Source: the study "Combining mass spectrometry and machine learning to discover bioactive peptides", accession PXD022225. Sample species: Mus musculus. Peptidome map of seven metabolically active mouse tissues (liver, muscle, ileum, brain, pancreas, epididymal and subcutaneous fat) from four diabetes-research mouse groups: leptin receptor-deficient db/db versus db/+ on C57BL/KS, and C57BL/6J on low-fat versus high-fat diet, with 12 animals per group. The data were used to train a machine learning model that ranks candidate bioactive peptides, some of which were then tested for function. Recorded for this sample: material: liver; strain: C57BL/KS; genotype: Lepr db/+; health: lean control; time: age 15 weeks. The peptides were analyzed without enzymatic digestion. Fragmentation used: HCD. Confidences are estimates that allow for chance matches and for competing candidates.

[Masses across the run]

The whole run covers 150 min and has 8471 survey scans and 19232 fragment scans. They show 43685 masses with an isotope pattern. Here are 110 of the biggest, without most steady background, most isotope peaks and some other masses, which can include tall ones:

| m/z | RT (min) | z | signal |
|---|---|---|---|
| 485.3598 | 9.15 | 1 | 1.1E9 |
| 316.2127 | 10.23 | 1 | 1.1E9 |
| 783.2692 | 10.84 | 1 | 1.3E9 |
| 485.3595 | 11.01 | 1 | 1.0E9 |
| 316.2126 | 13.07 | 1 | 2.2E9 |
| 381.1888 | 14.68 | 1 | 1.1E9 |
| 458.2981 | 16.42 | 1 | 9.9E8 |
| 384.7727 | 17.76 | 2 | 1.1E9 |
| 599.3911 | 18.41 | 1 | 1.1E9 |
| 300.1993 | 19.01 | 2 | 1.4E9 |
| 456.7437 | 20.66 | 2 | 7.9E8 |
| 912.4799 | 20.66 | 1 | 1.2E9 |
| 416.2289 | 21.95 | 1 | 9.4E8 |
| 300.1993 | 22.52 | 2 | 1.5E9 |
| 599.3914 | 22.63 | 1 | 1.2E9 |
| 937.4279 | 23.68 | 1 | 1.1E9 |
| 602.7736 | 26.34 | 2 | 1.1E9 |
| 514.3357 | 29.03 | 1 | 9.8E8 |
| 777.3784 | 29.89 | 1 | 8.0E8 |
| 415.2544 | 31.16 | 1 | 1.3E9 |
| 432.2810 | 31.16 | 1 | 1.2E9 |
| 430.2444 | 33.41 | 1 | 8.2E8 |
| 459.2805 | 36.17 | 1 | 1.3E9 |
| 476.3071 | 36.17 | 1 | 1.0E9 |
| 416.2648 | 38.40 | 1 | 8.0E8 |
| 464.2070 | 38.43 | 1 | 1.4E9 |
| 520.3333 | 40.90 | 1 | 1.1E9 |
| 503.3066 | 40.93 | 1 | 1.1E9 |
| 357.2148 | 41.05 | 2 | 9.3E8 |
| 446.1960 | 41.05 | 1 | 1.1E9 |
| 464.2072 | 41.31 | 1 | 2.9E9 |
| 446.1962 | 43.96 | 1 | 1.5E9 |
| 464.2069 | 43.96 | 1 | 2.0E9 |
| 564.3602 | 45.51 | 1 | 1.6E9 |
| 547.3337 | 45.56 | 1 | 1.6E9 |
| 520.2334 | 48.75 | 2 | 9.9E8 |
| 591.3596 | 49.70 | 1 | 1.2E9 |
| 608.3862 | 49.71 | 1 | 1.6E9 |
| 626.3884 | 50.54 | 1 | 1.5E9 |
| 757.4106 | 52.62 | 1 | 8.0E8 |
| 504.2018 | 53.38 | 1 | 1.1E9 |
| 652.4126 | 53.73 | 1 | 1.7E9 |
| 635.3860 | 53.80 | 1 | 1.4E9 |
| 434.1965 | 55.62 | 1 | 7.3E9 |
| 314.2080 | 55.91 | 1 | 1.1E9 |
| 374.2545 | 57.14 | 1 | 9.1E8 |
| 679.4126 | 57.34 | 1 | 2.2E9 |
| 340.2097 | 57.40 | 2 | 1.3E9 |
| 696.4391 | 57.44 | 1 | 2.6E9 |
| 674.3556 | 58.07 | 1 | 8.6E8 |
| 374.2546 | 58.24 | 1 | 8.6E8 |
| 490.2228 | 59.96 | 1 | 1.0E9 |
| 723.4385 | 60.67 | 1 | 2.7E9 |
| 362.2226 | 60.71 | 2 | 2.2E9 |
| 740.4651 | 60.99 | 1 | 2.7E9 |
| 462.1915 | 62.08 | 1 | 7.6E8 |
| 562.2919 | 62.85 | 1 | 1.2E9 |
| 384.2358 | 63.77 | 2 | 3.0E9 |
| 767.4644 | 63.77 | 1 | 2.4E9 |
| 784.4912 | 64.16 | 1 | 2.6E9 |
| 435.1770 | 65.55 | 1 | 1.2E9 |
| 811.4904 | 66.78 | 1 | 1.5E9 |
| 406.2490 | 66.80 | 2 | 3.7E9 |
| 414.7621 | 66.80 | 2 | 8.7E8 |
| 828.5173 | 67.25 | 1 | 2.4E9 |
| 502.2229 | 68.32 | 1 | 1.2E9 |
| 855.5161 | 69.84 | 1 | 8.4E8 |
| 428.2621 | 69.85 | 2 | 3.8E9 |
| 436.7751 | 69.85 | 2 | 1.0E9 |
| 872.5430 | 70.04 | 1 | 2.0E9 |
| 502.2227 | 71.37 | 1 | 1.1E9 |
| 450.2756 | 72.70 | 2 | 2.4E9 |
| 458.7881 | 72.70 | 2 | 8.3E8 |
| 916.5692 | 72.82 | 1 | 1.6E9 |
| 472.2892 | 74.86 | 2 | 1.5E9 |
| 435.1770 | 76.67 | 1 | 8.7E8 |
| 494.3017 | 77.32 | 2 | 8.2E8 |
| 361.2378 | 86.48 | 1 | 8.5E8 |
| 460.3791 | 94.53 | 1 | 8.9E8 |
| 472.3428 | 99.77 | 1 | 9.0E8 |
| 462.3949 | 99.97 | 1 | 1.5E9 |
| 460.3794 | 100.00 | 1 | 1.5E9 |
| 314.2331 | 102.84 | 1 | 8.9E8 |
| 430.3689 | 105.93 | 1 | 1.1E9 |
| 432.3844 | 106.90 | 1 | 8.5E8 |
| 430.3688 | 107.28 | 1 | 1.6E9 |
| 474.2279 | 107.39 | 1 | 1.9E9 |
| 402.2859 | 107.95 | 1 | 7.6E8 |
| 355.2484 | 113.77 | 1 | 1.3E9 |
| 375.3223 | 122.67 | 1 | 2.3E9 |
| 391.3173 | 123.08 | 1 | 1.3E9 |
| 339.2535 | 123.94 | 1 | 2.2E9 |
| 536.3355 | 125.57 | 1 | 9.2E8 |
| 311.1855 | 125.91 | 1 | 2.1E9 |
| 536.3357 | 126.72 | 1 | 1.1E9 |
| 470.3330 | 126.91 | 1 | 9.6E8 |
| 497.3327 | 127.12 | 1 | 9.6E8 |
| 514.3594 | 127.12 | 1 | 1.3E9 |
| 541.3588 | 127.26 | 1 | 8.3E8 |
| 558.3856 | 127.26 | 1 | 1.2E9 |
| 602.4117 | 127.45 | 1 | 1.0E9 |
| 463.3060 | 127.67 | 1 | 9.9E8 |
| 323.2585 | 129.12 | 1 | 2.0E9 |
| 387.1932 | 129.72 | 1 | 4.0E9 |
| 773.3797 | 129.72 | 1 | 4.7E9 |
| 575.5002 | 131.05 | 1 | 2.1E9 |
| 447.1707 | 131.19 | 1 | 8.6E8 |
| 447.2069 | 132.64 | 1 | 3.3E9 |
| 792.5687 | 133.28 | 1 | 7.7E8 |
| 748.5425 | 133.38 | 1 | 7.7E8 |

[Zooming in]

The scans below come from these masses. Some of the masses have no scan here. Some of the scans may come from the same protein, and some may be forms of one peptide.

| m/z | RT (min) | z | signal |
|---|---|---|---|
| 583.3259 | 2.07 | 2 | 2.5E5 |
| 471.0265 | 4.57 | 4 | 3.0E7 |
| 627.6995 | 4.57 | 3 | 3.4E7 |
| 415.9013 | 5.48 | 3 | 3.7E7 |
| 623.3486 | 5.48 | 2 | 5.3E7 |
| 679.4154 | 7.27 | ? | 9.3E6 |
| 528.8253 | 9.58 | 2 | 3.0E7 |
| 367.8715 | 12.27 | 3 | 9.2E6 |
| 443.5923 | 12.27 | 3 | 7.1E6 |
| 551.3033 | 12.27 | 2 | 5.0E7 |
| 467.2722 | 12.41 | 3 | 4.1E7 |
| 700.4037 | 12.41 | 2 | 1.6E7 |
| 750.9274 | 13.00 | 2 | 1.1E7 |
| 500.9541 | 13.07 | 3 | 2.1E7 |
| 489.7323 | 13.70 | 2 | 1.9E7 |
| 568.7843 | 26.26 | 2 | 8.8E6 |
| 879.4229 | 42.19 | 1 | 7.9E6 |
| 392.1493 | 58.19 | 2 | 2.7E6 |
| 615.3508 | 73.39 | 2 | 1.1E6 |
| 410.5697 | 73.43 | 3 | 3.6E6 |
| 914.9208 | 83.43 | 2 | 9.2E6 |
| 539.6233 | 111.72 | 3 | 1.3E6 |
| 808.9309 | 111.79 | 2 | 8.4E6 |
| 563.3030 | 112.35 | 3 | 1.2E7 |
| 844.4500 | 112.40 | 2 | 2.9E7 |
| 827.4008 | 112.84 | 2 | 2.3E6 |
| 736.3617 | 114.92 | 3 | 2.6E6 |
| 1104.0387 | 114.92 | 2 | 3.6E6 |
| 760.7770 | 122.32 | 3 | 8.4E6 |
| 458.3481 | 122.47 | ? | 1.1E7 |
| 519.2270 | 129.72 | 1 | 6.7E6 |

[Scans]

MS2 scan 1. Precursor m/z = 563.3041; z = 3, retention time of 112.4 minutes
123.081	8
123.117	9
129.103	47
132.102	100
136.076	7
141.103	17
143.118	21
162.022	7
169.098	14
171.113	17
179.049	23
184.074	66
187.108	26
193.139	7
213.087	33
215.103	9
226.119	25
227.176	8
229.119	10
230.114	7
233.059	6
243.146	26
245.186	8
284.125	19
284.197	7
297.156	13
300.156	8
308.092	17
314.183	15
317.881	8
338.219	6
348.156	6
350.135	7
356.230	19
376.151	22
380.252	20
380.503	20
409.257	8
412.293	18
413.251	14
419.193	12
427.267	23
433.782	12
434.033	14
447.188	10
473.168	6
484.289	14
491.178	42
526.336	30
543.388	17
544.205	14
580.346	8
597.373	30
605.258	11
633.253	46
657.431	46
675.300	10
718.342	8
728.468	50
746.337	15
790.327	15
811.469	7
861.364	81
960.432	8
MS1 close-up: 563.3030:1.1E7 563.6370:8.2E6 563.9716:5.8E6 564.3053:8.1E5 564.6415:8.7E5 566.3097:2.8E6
Leading candidate: APDYDALDVANKIGII [high]
Source protein: Large ribosomal subunit protein uL23 (Rpl23a, P62751)
Peak labels: 132.102: y1, 136.076: immonium Y, 141.103: a2, 169.098: b2, 227.176: y2-H2O, 245.186: y2, 284.125: b3, 284.197: y3-H2O, 300.156: internal DAL, 314.183: internal ANK, 350.135: internal YDA, 356.230: internal NKI, 376.151: internal PDY, 412.293: internal KIGI, 413.251: internal VANK, 419.193: a4, 427.267: internal ANKI, 447.188: b4, 491.178: internal PDYD, 543.388: y5, 544.205: b5-H2O, 605.258: a6, 633.253: b6, 657.431: y6, 675.300: internal PDYDAL, 718.342: a7, 728.468: y7, 746.337: b7, 861.364: b8, 960.432: b9

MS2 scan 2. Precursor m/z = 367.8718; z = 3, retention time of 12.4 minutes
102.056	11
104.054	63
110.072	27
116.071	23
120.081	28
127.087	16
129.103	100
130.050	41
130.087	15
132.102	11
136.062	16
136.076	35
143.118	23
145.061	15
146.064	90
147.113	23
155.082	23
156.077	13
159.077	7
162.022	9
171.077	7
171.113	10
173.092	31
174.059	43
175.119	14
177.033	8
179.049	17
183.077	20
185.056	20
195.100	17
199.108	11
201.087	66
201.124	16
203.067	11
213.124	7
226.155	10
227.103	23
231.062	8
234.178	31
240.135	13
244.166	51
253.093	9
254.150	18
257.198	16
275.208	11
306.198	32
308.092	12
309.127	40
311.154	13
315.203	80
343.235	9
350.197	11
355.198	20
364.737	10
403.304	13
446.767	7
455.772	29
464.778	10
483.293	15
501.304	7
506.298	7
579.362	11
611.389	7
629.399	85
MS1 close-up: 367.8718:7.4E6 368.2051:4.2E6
Leading candidate: [Acetyl]-MEAVPEKKK [high]
Source protein: Large ribosomal subunit protein uL30 (Rpl7, P14148)
Peak labels: 102.056: immonium E, 104.054: immonium M, 129.103: y1-H2O, 130.087: y1-NH3, 146.064: a1, 147.113: y1, 174.059: b1, 257.198: y2-H2O, 275.208: y2, 306.198: y5-H2O++, 315.203: y5++, 355.198: internal PEK, 364.737: y6++, 403.304: y3, 455.772: y8-H2O++, 464.778: y8++, 483.293: internal PEKK, 611.389: y5-H2O, 629.399: y5

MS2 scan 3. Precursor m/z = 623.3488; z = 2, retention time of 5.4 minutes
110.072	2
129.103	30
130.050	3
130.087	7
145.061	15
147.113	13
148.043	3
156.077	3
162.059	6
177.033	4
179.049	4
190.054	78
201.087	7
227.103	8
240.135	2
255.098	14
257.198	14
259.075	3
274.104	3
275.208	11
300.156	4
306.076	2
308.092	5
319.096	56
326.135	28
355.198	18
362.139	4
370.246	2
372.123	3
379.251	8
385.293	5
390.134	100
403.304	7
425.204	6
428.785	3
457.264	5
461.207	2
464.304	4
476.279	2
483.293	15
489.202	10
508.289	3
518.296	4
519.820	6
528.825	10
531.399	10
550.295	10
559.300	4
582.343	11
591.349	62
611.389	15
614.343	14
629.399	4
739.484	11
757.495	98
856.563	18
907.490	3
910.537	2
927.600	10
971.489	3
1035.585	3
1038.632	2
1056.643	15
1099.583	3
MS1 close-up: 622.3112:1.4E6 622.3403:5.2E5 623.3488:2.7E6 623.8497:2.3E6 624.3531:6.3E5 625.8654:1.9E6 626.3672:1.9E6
Relative to scan 2, this peptide measures about 144.09 Da heavier. Recurring here: that scan's y1, y2 and y3.
Leading candidate: [Acetyl]-M[Oxidation]EAVPEKKKK [high]
Source protein: Large ribosomal subunit protein uL30 (Rpl7, P14148)
Peak labels: 129.103: y1-H2O, 130.087: y1-NH3, 147.113: y1, 162.059: a1, 190.054: b1, 201.087: internal EA, 227.103: internal PE, 255.098: b2-CH4SO, 257.198: y2-H2O, 275.208: y2, 300.156: internal EAV, 319.096: b2, 326.135: b3-CH4SO, 355.198: internal PEK, 362.139: a3, 370.246: y6-H2O++, 372.123: b3-H2O, 379.251: y6++, 385.293: y3-H2O, 390.134: b3, 403.304: y3, 425.204: b4-CH4SO, 428.785: y7++, 461.207: a4, 464.304: y8++, 483.293: internal PEKK, 489.202: b4, 519.820: y9-H2O++, 528.825: y9++, 531.399: y4, 550.295: b9++, 591.349: precursor-CH4SO++, 611.389: internal PEKKK, 614.343: precursor-H2O++, 739.484: y6-H2O, 757.495: y6, 856.563: y7, 907.490: b8-CH4SO, 927.600: y8, 971.489: b8, 1035.585: b9-CH4SO, 1038.632: y9-H2O, 1056.643: y9, 1099.583: b9

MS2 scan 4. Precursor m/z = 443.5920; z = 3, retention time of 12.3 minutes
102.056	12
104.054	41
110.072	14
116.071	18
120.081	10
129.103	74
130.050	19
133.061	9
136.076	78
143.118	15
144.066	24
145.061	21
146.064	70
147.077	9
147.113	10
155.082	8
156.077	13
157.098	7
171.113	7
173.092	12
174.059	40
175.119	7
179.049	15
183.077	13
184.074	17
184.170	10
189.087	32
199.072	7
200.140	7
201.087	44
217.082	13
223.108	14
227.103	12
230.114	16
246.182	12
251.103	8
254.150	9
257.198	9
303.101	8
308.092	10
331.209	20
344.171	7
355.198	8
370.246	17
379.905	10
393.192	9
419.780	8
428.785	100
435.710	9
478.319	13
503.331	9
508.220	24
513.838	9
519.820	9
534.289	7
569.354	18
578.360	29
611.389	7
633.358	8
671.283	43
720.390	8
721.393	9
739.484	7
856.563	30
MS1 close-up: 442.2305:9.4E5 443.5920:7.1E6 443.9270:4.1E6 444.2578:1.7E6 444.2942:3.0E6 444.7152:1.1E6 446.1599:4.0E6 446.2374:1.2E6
Relative to scan 2, the neutral mass is about 227.16 Da heavier. The peaks in common include that scan's b1. Shifted by that mass, divided by the ion's charge: that scan's y5 to 856.563 (y7 here), y5++ to 428.785 (y7++ here), y6++ to 478.319 (y8++ here), y8++ to 578.360 (y10++ here).
Leading candidate: [Acetyl]-MEAVPEKKKKV [high]
Source protein: Large ribosomal subunit protein uL30 (Rpl7, P14148)
Peak labels: 102.056: immonium E, 104.054: immonium M, 146.064: a1, 174.059: b1, 246.182: y2, 303.101: b2, 355.198: internal PEK, 419.780: y7-H2O++, 428.785: y7++, 478.319: y8++, 513.838: y9++, 569.354: y10-H2O++, 578.360: y10++, 611.389: internal PEKKK, 739.484: internal PEKKKK, 856.563: y7

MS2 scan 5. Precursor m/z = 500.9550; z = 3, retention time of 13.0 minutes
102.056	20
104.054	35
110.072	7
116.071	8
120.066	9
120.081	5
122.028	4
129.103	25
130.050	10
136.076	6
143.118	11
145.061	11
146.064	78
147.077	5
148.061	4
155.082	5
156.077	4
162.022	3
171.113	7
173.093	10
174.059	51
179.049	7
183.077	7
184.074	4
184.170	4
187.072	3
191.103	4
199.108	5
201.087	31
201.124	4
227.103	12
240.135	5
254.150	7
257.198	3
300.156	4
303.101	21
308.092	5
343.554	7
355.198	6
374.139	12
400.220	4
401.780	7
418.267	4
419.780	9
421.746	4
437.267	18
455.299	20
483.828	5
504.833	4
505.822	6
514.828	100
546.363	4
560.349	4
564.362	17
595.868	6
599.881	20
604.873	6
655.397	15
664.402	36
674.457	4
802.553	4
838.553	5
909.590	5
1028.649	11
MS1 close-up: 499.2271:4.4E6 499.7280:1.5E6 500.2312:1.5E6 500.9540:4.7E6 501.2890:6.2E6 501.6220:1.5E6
Against scan 4, the neutral mass is about 172.09 Da heavier. Recurring here: scan 4's b1 and b2. Moved by the same mass, divided by the ion's charge: that scan's y2 to 418.267 (y4 here), y7 to 1028.649 (y9 here), y7++ to 514.828 (y9++ here), y8++ to 564.362 (y10++ here), y9++ to 599.881 (y11++ here).
Leading candidate: [Acetyl]-MEAVPEKKKKVAT [high]
Source protein: Large ribosomal subunit protein uL30 (Rpl7, P14148)
Peak labels: 102.056: y1-H2O, 104.054: immonium M, 120.066: y1, 143.118: internal AV-CO, 146.064: a1, 171.113: internal AV, 173.093: y2-H2O, 174.059: b1, 183.077: internal EA-H2O, 191.103: y2, 199.108: internal PE-CO, 201.087: internal EA, 201.124: y4-NH3++, 227.103: internal PE, 257.198: internal KK, 300.156: internal EAV, 303.101: b2, 355.198: internal PEK, 374.139: b3, 401.780: y7++, 418.267: y4, 505.822: y9-H2O++, 514.828: y9++, 546.363: y5, 564.362: y10++, 599.881: y11++, 655.397: y12-H2O++, 664.402: y12++, 674.457: y6, 802.553: y7, 1028.649: y9

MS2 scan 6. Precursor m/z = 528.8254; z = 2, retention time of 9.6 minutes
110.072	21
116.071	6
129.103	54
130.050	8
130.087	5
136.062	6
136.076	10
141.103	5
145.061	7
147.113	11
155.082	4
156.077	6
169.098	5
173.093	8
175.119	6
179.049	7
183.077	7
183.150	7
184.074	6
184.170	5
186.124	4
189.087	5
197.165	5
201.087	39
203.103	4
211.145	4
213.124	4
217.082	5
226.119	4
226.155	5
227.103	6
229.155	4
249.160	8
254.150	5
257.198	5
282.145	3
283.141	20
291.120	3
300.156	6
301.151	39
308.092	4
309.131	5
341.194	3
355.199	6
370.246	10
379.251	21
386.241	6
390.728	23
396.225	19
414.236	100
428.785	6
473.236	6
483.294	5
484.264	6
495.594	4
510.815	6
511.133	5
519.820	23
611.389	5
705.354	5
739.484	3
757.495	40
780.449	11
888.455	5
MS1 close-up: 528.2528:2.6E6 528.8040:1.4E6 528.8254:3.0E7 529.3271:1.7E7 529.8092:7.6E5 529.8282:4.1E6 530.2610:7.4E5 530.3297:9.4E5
Compared with scan 3, this peptide measures about 189.05 Da lighter. Recurring here: scan 3's y1, y6, y6++ and y7++. Shifted by that mass: that scan's b3 to 201.087 (b2 here), b4 to 300.156 (b3 here).
Leading candidate: EAVPEKKKK [fairly high]
Source protein: Large ribosomal subunit protein uL30 (Rpl7, P14148)
Peak labels: 129.103: y1-H2O, 130.087: y1-NH3, 147.113: y1, 173.093: a2, 183.077: b2-H2O, 201.087: b2, 257.198: y2-H2O, 282.145: b3-H2O, 300.156: b3, 355.199: internal PEK, 370.246: y6-H2O++, 379.251: y6++, 386.241: internal EKK, 428.785: y7++, 483.294: internal PEKK, 519.820: precursor-H2O++, 611.389: internal PEKKK, 739.484: y6-H2O, 757.495: y6

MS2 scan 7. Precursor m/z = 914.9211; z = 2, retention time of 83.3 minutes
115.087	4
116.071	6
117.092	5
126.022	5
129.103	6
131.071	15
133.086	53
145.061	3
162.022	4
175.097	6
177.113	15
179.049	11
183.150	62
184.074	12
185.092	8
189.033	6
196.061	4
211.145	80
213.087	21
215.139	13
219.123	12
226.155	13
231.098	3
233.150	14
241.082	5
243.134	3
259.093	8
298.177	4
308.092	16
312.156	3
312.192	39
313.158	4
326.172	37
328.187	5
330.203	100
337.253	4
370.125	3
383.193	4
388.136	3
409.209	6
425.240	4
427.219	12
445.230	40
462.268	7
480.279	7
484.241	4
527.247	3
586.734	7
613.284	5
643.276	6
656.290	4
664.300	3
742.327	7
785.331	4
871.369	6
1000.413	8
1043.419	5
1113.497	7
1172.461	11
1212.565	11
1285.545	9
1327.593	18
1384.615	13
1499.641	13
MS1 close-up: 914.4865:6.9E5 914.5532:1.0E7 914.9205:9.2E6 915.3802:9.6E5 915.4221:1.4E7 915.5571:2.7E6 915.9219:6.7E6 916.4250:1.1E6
Leading candidate: GDPKEEEEEELVDPLT [high]
Source protein: Cytochrome b-c1 complex subunit 6, mitochondrial (Uqcrh, P99028)
Peak labels: 145.061: a2, 215.139: y2-H2O, 233.150: y2, 312.156: internal VDP, 312.192: y3-H2O, 326.172: internal DPL, 328.187: internal LVD, 330.203: y3, 370.125: internal EEE-H2O, 388.136: internal EEE, 425.240: internal LVDP, 427.219: y4-H2O, 445.230: y4, 484.241: internal PKEE, 527.247: b5, 586.734: b10++, 613.284: internal PKEEE, 643.276: b11++, 656.290: b6, 742.327: internal PKEEEE, 785.331: b7, 1043.419: b9, 1172.461: b10, 1285.545: b11, 1384.615: b12, 1499.641: b13

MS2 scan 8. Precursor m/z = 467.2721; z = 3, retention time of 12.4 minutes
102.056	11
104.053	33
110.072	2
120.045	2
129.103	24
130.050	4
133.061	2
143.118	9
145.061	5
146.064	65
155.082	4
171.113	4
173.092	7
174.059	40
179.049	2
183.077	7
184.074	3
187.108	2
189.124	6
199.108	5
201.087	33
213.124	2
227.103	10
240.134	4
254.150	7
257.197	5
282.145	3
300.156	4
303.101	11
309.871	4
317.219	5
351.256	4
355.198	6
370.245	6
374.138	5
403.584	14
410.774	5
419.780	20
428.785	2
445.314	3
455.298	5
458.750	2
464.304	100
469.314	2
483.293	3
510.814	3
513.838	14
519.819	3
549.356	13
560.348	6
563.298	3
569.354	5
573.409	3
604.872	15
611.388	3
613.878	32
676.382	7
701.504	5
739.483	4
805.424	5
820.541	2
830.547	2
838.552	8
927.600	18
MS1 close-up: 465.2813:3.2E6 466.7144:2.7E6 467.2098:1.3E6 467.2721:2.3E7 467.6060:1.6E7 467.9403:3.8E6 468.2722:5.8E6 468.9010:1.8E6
Compared with scan 4, this peptide measures about 71.04 Da heavier. Shared peaks include that scan's b1 and b2. Shifted by that mass, divided by the ion's charge: that scan's y2 to 317.219 (y3 here), y7 to 927.600 (y8 here), y7++ to 464.304 (y8++ here), y8++ to 513.838 (y9++ here), y9++ to 549.356 (y10++ here).
Leading candidate: [Acetyl]-MEAVPEKKKKVA [high]
Source protein: Large ribosomal subunit protein uL30 (Rpl7, P14148)
Peak labels: 102.056: immonium E, 104.053: immonium M, 146.064: a1, 171.113: y2-H2O, 173.092: internal EA-CO, 174.059: b1, 183.077: internal EA-H2O, 189.124: y2, 199.108: internal PE-CO, 201.087: internal EA, 227.103: internal PE, 257.197: internal KK, 282.145: internal EAV-H2O, 300.156: internal EAV, 303.101: b2, 317.219: y3, 351.256: y6++, 355.198: internal PEK, 374.138: b3, 445.314: y4, 455.298: y8-H2O++, 464.304: y8++, 483.293: internal PEKK, 513.838: y9++, 549.356: y10++, 573.409: y5, 604.872: y11-H2O++, 611.388: internal PEKKK, 613.878: y11++, 701.504: y6, 739.483: internal PEKKKK, 830.547: y7, 927.600: y8

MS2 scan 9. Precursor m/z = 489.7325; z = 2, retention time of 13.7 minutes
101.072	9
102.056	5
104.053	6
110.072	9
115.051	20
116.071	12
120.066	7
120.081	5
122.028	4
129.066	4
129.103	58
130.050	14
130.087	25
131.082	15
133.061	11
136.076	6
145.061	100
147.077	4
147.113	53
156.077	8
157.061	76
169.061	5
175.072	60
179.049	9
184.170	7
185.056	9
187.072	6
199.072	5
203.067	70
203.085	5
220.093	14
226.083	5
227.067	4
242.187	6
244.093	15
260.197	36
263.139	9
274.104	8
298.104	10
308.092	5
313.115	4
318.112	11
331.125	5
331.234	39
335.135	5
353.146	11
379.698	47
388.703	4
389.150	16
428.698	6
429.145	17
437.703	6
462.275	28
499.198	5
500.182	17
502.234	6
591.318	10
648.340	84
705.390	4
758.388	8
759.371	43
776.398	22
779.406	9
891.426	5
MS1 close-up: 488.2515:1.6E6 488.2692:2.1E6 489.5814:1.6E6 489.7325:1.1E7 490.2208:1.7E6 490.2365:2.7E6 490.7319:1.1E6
Leading candidate: SDQGEMALK [high]
Source protein: Retinoid-inducible serine carboxypeptidase (Scpep1, Q920A5)
Peak labels: 101.072: immonium Q, 102.056: immonium E, 104.053: immonium M, 129.103: y1-H2O, 130.087: y1-NH3, 147.113: y1, 169.061: internal GE-H2O, 175.072: a2, 185.056: b2-H2O, 187.072: internal GE, 203.067: b2, 203.085: internal MA, 242.187: y2-H2O, 244.093: internal DQ, 260.197: y2, 313.115: b3-H2O, 318.112: internal GEM, 331.125: b3, 331.234: y3, 379.698: y7-H2O++, 388.703: y7++, 389.150: internal GEMA, 437.703: y8-NH3++, 462.275: y4, 591.318: y5, 648.340: y6, 758.388: y7-H2O, 759.371: y7-NH3, 776.398: y7, 891.426: y8

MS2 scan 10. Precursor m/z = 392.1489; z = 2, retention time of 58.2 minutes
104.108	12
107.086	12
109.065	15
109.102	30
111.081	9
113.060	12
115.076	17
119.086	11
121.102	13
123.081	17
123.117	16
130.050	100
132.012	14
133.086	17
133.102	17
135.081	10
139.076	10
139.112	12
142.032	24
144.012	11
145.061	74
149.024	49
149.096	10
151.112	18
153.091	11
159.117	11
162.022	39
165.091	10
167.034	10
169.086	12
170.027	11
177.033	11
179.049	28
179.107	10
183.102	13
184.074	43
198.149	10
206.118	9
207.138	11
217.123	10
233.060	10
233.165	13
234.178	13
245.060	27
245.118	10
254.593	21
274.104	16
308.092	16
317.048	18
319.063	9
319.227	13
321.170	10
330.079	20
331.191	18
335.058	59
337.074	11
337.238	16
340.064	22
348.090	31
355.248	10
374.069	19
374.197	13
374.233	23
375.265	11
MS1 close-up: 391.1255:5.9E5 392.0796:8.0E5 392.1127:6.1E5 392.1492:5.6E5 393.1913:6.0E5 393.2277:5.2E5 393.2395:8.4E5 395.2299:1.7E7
Leading candidate: unassigned

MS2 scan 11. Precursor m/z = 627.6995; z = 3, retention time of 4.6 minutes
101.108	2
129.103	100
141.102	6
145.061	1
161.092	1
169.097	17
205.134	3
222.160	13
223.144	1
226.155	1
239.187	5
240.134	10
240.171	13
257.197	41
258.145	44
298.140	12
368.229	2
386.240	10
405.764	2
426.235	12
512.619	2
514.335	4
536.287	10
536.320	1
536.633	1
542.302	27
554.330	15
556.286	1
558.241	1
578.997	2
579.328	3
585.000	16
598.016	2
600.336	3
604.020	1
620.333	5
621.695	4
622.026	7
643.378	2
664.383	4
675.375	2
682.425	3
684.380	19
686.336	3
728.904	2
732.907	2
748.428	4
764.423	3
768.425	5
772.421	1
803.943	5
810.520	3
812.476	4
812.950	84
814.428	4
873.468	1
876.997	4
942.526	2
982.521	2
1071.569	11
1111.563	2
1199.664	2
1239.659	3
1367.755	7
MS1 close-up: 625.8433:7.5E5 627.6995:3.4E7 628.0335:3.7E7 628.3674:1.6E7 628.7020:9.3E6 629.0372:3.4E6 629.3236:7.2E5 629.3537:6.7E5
Leading candidate: KKPAEKKPTTEEKKPAA [high]
Source protein: Large ribosomal subunit protein uL4 (Rpl4, Q9D8E6)
Peak labels: 101.108: a1, 129.103: b2++, 141.102: internal PA-CO, 161.092: y2, 169.097: internal PA, 226.155: internal KP, 239.187: b2-H2O, 240.134: y3-H2O, 240.171: b2-NH3, 257.197: b2, 258.145: y3, 298.140: internal PAE, 368.229: y4-H2O, 386.240: y4, 405.764: b7++, 426.235: internal KPAE, 514.335: y5, 536.287: y10++, 536.320: b5-H2O, 542.302: y15+++, 554.330: b5, 558.241: internal PTTEE, 585.000: y16+++, 600.336: y11++, 621.695: precursor-H2O+++, 622.026: precursor-NH3+++, 643.378: y6, 664.383: y12++, 675.375: b12-H2O++, 682.425: b6, 684.380: b12++, 686.336: internal PTTEEK, 728.904: y13++, 748.428: b13++, 764.423: y14++, 772.421: y7, 803.943: y15-H2O++, 810.520: b7, 812.476: b14++, 812.950: y15++, 873.468: y8, 876.997: y16++, 1071.569: y10, 1199.664: y11, 1367.755: b12

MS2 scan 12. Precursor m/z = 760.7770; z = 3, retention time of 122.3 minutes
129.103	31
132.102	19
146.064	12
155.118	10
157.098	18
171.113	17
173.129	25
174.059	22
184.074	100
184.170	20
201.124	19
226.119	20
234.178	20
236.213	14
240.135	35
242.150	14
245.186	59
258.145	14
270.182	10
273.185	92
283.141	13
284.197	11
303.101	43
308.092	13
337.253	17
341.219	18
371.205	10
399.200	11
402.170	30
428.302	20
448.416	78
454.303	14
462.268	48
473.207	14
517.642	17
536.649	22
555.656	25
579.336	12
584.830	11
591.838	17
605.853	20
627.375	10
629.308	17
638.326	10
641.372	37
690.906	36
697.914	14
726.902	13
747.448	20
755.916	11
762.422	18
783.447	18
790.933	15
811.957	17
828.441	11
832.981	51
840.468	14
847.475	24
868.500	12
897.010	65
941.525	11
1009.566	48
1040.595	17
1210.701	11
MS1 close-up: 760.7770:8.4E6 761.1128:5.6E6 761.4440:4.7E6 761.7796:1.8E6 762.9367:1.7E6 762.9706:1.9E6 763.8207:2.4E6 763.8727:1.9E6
Leading candidate: [Acetyl]-MEVARKALVAVAVLGGGAGVGSIL [high]
Source protein: Ubiquinol-cytochrome-c reductase complex assembly factor 3 (Uqcc3, Q8K2T4)
Peak labels: 132.102: y1, 146.064: a1, 174.059: b1, 240.135: internal GSI-H2O, 242.150: internal AVA, 245.186: y2, 258.145: internal GSI, 270.182: internal VAV, 284.197: internal ALV, 303.101: b2, 341.219: internal VAVA, 402.170: b3, 473.207: b4, 605.853: b11++, 629.308: b5, 641.372: b12++, 690.906: b13++, 747.448: b14++, 828.441: b7, 832.981: b17++, 868.500: b18++, 897.010: b19++, 941.525: b8, 1009.566: b22-H2O++, 1040.595: b9, 1210.701: b11

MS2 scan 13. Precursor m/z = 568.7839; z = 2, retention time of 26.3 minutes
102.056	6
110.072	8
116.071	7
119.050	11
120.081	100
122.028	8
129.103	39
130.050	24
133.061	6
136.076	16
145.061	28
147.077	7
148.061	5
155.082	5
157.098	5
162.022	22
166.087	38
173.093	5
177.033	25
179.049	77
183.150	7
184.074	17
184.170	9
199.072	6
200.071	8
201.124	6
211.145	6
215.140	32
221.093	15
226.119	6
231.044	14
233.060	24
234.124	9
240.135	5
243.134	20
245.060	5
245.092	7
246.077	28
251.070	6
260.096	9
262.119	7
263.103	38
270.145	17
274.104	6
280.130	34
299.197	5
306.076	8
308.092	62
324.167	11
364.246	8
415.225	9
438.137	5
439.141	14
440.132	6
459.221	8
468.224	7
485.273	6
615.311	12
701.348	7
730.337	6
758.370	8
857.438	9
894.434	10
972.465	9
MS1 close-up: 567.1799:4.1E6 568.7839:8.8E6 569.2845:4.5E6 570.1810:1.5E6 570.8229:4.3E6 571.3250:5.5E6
Leading candidate: IEKNTDGVNF [high]
Source protein: Retinoid-inducible serine carboxypeptidase (Scpep1, Q920A5)
Peak labels: 102.056: immonium E, 120.081: immonium F, 166.087: y1, 215.140: a2, 243.134: b2, 262.119: y2-H2O, 263.103: y2-NH3, 274.104: internal TDG, 280.130: y2, 459.221: internal KNTD, 485.273: b4, 701.348: b6, 758.370: b7, 857.438: b8, 894.434: y8

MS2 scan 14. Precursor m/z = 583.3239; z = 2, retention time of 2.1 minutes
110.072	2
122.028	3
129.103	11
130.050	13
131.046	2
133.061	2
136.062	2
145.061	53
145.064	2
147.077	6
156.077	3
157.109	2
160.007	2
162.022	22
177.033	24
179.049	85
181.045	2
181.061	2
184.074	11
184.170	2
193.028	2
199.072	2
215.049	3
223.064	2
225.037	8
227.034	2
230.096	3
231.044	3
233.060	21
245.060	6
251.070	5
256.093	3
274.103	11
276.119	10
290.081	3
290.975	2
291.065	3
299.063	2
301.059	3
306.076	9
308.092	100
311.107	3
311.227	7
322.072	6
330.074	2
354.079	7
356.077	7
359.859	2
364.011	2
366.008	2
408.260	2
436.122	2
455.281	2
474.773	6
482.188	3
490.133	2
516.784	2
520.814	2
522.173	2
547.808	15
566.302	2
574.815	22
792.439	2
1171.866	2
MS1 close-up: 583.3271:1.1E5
Leading candidate: unidentified

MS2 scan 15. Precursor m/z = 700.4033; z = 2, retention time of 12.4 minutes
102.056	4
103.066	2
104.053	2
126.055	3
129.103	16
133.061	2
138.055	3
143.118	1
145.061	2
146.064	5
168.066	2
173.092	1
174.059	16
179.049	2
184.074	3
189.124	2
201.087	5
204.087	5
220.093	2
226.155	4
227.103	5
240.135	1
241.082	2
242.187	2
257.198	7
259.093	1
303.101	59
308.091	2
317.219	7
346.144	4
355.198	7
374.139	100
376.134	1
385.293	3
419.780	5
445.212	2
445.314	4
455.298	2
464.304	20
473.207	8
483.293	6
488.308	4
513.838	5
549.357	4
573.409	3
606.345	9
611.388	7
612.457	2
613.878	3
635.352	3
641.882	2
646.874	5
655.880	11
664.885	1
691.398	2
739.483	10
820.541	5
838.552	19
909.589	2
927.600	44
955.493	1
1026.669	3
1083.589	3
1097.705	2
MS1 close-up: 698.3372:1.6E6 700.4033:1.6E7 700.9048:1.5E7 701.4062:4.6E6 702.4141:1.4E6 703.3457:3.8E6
Same neutral mass as scan 8, in a different charge state and at about the same time. The peaks in common include that scan's y3, y4, y5, y8, y8++, y9++, y10++ and y11++.
Leading candidate: [Acetyl]-MEAVPEKKKKVA [high]
Source protein: Large ribosomal subunit protein uL30 (Rpl7, P14148)
Peak labels: 102.056: immonium E, 104.053: immonium M, 146.064: a1, 173.092: internal EA-CO, 174.059: b1, 189.124: y2, 201.087: internal EA, 227.103: internal PE, 257.198: internal KK, 303.101: b2, 317.219: y3, 346.144: a3, 355.198: internal PEK, 374.139: b3, 385.293: internal KKK, 445.212: a4, 445.314: y4, 455.298: y8-H2O++, 464.304: y8++, 473.207: b4, 483.293: internal PEKK, 513.838: y9++, 549.357: y10++, 573.409: y5, 606.345: b10++, 611.388: internal PEKKK, 613.878: y11++, 646.874: b11-H2O++, 655.880: b11++, 691.398: precursor-H2O++, 739.483: internal PEKKKK, 909.589: y8-H2O, 927.600: y8, 955.493: b8, 1026.669: y9, 1083.589: b9, 1097.705: y10

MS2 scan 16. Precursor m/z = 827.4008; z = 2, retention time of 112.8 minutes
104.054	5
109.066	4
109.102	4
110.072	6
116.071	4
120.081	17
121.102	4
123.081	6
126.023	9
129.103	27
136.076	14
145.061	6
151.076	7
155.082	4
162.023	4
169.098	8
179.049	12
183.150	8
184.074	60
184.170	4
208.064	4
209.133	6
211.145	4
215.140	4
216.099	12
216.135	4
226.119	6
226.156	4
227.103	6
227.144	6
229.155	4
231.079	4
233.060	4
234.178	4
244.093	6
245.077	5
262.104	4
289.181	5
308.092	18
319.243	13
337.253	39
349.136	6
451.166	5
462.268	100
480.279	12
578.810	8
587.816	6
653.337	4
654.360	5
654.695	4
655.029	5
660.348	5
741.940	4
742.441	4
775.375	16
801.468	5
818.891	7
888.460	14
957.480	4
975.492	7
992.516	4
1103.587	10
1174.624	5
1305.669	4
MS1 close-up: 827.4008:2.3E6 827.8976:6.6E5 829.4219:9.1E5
Leading candidate: [Acetyl]-SRFVQDLSKAMSQD [high]
Source protein: UTP--glucose-1-phosphate uridylyltransferase (Ugp2, Q91ZJ5)
Peak labels: 104.054: immonium M, 120.081: immonium F, 244.093: y2-H2O, 245.077: y2-NH3, 262.104: y2, 349.136: y3, 578.810: b10-H2O++, 587.816: b10++, 653.337: b11++, 660.348: b5, 775.375: b6, 818.891: precursor-NH3++, 888.460: b7, 957.480: b8-H2O, 975.492: b8, 1103.587: b9, 1174.624: b10, 1305.669: b11

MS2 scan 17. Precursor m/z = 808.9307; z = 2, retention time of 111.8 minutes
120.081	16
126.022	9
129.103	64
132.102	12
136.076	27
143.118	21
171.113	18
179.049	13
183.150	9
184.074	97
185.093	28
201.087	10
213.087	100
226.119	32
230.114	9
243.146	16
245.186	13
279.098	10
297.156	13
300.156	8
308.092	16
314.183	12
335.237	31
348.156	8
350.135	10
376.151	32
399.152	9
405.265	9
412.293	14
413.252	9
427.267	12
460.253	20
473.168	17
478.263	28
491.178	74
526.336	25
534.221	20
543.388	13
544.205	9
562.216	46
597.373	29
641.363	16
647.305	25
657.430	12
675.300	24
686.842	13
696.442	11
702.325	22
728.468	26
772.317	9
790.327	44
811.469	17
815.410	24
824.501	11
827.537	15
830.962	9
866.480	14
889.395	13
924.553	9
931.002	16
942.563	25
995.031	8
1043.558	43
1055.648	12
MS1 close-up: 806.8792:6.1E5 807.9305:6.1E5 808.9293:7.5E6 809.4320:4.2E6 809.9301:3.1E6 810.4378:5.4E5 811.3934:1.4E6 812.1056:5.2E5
Relative to scan 1, this peptide measures about 71.04 Da lighter. Recurring here: that scan's y1, y2, y5, y6 and y7. Shifted by that mass: scan 1's b3 to 213.087 (b2 here), b4 to 376.151 (b3 here), b6 to 562.216 (b5 here), b7 to 675.300 (b6 here), b8 to 790.327 (b7 here).
Leading candidate: PDYDALDVANKIGII [high]
Source protein: Large ribosomal subunit protein uL23 (Rpl23a, P62751)
Peak labels: 132.102: y1, 136.076: immonium Y, 143.118: internal VA-CO, 171.113: internal VA, 185.093: a2, 213.087: b2, 243.146: internal NK, 245.186: y2, 279.098: internal DY, 300.156: internal DAL, 314.183: internal ANK, 348.156: a3, 350.135: internal YDA, 376.151: b3, 412.293: internal KIGI, 413.252: internal VANK, 427.267: internal ANKI, 473.168: b4-H2O, 491.178: b4, 534.221: a5, 543.388: y5, 544.205: b5-H2O, 562.216: b5, 647.305: a6, 657.430: y6, 675.300: b6, 686.842: b13++, 728.468: y7, 772.317: b7-H2O, 790.327: b7, 827.537: y8, 889.395: b8, 924.553: y9-H2O, 942.563: y9, 1055.648: y10

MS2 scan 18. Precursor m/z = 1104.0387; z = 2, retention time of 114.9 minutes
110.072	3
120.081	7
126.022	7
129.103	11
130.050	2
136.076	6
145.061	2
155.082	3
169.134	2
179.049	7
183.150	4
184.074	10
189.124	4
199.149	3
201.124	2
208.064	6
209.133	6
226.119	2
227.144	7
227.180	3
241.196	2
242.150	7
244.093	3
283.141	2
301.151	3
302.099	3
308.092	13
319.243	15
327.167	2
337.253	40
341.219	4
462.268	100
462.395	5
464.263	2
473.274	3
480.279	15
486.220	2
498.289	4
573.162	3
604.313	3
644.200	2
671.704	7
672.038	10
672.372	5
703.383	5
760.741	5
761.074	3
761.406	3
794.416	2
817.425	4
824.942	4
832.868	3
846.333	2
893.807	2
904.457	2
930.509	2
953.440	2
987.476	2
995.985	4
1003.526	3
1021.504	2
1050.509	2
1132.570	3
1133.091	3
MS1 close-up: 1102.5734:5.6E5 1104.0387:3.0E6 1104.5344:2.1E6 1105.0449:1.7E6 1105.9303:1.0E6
Leading candidate: [Acetyl]-SSKKMVNSVEGCADDALAGLVA [fairly high]
Source protein: Triokinase/FMN cyclase (Tkfc, Q8VC30)
Peak labels: 130.050: b1, 189.124: y2, 327.167: b3-H2O, 341.219: y4-H2O, 473.274: b4, 604.313: b5, 703.383: b6, 817.425: b7, 832.868: b16++, 904.457: b8, 953.440: b19++, 1003.526: b9, 1050.509: b21-H2O++, 1132.570: b10

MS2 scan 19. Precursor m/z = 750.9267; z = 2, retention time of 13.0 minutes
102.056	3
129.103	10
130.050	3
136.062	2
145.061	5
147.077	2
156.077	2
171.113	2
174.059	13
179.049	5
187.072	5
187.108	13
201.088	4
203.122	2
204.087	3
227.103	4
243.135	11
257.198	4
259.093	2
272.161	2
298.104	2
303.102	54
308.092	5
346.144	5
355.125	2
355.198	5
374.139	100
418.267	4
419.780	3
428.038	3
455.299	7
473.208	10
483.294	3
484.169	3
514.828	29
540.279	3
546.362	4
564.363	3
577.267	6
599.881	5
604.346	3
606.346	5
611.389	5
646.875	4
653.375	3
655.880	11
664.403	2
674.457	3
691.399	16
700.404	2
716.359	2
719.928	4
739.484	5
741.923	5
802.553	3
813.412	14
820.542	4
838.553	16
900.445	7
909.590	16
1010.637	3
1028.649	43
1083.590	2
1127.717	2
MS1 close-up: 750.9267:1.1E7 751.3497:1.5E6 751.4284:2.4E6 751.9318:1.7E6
Same neutral mass as scan 5, in a different charge state and at about the same time. Shared peaks include that scan's y5, y6, y7, y9, y9++, y10++, y11++ and y12++.
Leading candidate: [Acetyl]-MEAVPEKKKKVAT [high]
Source protein: Large ribosomal subunit protein uL30 (Rpl7, P14148)
Peak labels: 102.056: y1-H2O, 171.113: internal AV, 174.059: b1, 201.088: internal EA, 227.103: internal PE, 257.198: internal KK, 272.161: y3-H2O, 303.102: b2, 346.144: a3, 355.198: internal PEK, 374.139: b3, 418.267: y4, 473.208: b4, 483.294: internal PEKK, 514.828: y9++, 546.362: y5, 564.363: y10++, 599.881: y11++, 606.346: b10++, 611.389: internal PEKKK, 646.875: b11-H2O++, 655.880: b11++, 664.403: y12++, 674.457: y6, 691.399: b12++, 739.484: internal PEKKKK, 741.923: precursor-H2O++, 802.553: y7, 1010.637: y9-H2O, 1028.649: y9, 1083.590: b9, 1127.717: y10

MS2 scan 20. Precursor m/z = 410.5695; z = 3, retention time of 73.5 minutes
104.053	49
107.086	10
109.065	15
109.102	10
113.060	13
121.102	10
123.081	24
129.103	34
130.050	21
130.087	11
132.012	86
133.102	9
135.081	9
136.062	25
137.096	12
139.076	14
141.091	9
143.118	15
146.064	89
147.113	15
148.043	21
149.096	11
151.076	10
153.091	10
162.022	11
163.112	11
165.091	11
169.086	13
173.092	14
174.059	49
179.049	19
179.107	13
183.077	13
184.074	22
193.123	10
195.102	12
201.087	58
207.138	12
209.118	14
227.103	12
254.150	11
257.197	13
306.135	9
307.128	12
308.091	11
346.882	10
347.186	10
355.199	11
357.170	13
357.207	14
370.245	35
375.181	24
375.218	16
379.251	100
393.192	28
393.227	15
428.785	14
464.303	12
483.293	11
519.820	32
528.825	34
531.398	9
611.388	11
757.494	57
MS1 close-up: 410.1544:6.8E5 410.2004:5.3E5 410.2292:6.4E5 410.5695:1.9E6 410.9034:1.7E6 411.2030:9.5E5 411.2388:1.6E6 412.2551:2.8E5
Compared with scan 3, the neutral mass is about 16.00 Da lighter. Recurring here: that scan's y1, y4, y6, y6++, y7++, y8++ and y9++. Moved by the same mass: scan 3's b1 to 174.059.
Leading candidate: [Acetyl]-MEAVPEKKKK [high]
Source protein: Large ribosomal subunit protein uL30 (Rpl7, P14148)
Peak labels: 104.053: immonium M, 129.103: y1-H2O, 130.087: y1-NH3, 146.064: a1, 147.113: y1, 174.059: b1, 257.197: y2-H2O, 355.199: internal PEK, 370.245: y6-H2O++, 379.251: y6++, 428.785: y7++, 464.303: y8++, 483.293: internal PEKK, 519.820: y9-H2O++, 528.825: y9++, 531.398: y4, 611.388: internal PEKKK, 757.494: y6

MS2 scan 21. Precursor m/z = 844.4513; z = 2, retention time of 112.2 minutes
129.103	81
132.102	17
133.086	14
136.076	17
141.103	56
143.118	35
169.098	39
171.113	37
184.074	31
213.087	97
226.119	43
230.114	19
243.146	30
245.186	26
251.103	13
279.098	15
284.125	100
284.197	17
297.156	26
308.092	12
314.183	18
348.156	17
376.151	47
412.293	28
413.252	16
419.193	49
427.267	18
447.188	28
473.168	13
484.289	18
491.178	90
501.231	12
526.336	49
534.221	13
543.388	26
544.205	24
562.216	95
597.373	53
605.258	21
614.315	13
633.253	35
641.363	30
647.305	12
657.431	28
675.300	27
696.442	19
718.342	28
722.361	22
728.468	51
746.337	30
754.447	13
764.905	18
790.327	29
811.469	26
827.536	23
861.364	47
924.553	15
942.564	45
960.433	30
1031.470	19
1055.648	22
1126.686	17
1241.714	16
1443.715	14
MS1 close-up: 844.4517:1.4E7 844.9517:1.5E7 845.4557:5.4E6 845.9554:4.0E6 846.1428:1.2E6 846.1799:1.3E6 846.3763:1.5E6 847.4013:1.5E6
The same neutral mass as scan 1, in a different charge state and at about the same time. Shared peaks include scan 1's b7, b8, b9, y1, y2, y5, y6 and y7.
Leading candidate: APDYDALDVANKIGII [high]
Source protein: Large ribosomal subunit protein uL23 (Rpl23a, P62751)
Peak labels: 132.102: y1, 136.076: immonium Y, 141.103: a2, 143.118: internal VA-CO, 169.098: b2, 171.113: internal VA, 213.087: internal PD, 243.146: internal NK, 245.186: y2, 251.103: internal DY-CO, 279.098: internal DY, 284.125: b3, 284.197: y3-H2O, 314.183: internal ANK, 376.151: internal PDY, 412.293: internal KIGI, 413.252: internal VANK, 419.193: a4, 427.267: internal ANKI, 447.188: b4, 491.178: internal PDYD, 534.221: a5, 543.388: y5, 544.205: b5-H2O, 562.216: b5, 605.258: a6, 633.253: b6, 657.431: y6, 675.300: internal PDYDAL, 718.342: a7, 722.361: b14++, 728.468: y7, 746.337: b7, 827.536: y8, 861.364: b8, 924.553: y9-H2O, 942.564: y9, 960.433: b9, 1031.470: b10, 1055.648: y10, 1126.686: y11, 1241.714: y12, 1443.715: b14

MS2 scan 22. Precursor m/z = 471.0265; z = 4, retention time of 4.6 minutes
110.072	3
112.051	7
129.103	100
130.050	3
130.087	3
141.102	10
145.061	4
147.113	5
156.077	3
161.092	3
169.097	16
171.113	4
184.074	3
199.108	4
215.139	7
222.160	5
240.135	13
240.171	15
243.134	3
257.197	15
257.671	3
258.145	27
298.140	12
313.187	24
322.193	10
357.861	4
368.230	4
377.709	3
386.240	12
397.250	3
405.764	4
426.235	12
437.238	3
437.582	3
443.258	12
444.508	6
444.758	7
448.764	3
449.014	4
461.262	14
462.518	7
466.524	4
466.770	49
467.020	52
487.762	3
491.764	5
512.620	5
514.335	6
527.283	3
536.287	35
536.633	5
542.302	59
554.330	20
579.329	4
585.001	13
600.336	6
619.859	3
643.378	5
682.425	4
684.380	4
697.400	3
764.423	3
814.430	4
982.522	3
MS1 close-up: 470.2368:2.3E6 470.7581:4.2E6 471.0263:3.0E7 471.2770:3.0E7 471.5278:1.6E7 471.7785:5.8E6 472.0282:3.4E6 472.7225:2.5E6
Same neutral mass as scan 11, at another charge and at about the same time. Shared peaks include that scan's y4, y5, y6, y10++, y11++, y14++, y15+++ and y16+++.
Leading candidate: KKPAEKKPTTEEKKPAA [high]
Source protein: Large ribosomal subunit protein uL4 (Rpl4, Q9D8E6)
Peak labels: 129.103: b2++, 141.102: internal PA-CO, 161.092: y2, 169.097: internal PA, 171.113: internal PT-CO, 199.108: internal PT, 240.135: y3-H2O, 240.171: b2-NH3, 257.197: b2, 257.671: y5++, 258.145: y3, 298.140: internal PAE, 313.187: y6-H2O++, 322.193: y6++, 357.861: y10+++, 368.230: y4-H2O, 377.709: y7-H2O++, 386.240: y4, 397.250: b7-NH3++, 405.764: b7++, 426.235: internal KPAE, 437.238: y8++, 443.258: y12+++, 466.524: precursor-H2O++++, 466.770: precursor-NH3++++, 467.020: precursor-NH3++++ iso1, 487.762: y9++, 514.335: y5, 527.283: y10-H2O++, 536.287: y10++, 542.302: y15+++, 554.330: b5, 585.001: y16+++, 600.336: y11++, 619.859: b11++, 643.378: y6, 682.425: b6, 684.380: b12++, 764.423: y14++

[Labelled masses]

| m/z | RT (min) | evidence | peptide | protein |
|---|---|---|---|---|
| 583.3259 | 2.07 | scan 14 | unlabelled | - |
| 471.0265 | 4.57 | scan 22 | KKPAEKKPTTEEKKPAA | Rpl4 |
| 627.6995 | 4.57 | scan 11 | KKPAEKKPTTEEKKPAA | Rpl4 |
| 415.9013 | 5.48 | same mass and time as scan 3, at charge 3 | [Acetyl]-M[Oxidation]EAVPEKKKK | Rpl7 |
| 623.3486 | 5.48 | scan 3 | [Acetyl]-M[Oxidation]EAVPEKKKK | Rpl7 |
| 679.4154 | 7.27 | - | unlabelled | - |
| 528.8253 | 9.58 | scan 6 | EAVPEKKKK | Rpl7 |
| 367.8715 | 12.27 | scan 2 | [Acetyl]-MEAVPEKKK | Rpl7 |
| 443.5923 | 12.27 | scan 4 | [Acetyl]-MEAVPEKKKKV | Rpl7 |
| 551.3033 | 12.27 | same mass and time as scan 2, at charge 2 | [Acetyl]-MEAVPEKKK | Rpl7 |
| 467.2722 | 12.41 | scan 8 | [Acetyl]-MEAVPEKKKKVA | Rpl7 |
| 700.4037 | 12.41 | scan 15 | [Acetyl]-MEAVPEKKKKVA | Rpl7 |
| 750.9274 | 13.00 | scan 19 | [Acetyl]-MEAVPEKKKKVAT | Rpl7 |
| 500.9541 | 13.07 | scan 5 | [Acetyl]-MEAVPEKKKKVAT | Rpl7 |
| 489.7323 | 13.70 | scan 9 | SDQGEMALK | Scpep1 |
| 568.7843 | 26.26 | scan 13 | IEKNTDGVNF | Scpep1 |
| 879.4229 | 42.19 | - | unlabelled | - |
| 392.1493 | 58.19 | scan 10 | unlabelled | - |
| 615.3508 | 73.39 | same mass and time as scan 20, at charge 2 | [Acetyl]-MEAVPEKKKK | Rpl7 |
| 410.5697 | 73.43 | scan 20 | [Acetyl]-MEAVPEKKKK | Rpl7 |
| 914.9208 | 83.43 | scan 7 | GDPKEEEEEELVDPLT | Uqcrh |
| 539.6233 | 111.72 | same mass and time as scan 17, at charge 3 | PDYDALDVANKIGII | Rpl23a |
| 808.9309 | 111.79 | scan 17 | PDYDALDVANKIGII | Rpl23a |
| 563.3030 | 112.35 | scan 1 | APDYDALDVANKIGII | Rpl23a |
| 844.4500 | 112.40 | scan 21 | APDYDALDVANKIGII | Rpl23a |
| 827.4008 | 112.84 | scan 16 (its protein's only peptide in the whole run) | [Acetyl]-SRFVQDLSKAMSQD | Ugp2 (rests on one peptide) |
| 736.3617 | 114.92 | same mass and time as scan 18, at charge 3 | [Acetyl]-SSKKMVNSVEGCADDALAGLVA | Tkfc |
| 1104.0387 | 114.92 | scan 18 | [Acetyl]-SSKKMVNSVEGCADDALAGLVA | Tkfc |
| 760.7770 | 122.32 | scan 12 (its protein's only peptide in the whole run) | [Acetyl]-MEVARKALVAVAVLGGGAGVGSIL | Uqcc3 (rests on one peptide) |
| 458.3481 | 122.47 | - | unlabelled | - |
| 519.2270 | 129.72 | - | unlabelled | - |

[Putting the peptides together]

- Scans 1, 17 and 21: 2 peptides of Large ribosomal subunit protein uL23 (Rpl23a, P62751). These scans cover residues 141-156 of its 156 residues.
- Scans 2, 3, 4, 5, 6, 8, 15, 19 and 20: 6 peptides of Large ribosomal subunit protein uL30 (Rpl7, P14148). These scans cover residues 1-13 of its 270 residues.
- Scans 9 and 13: 2 peptides of Retinoid-inducible serine carboxypeptidase (Scpep1, Q920A5). These scans cover residues 260-269 and 435-443 of its 452 residues.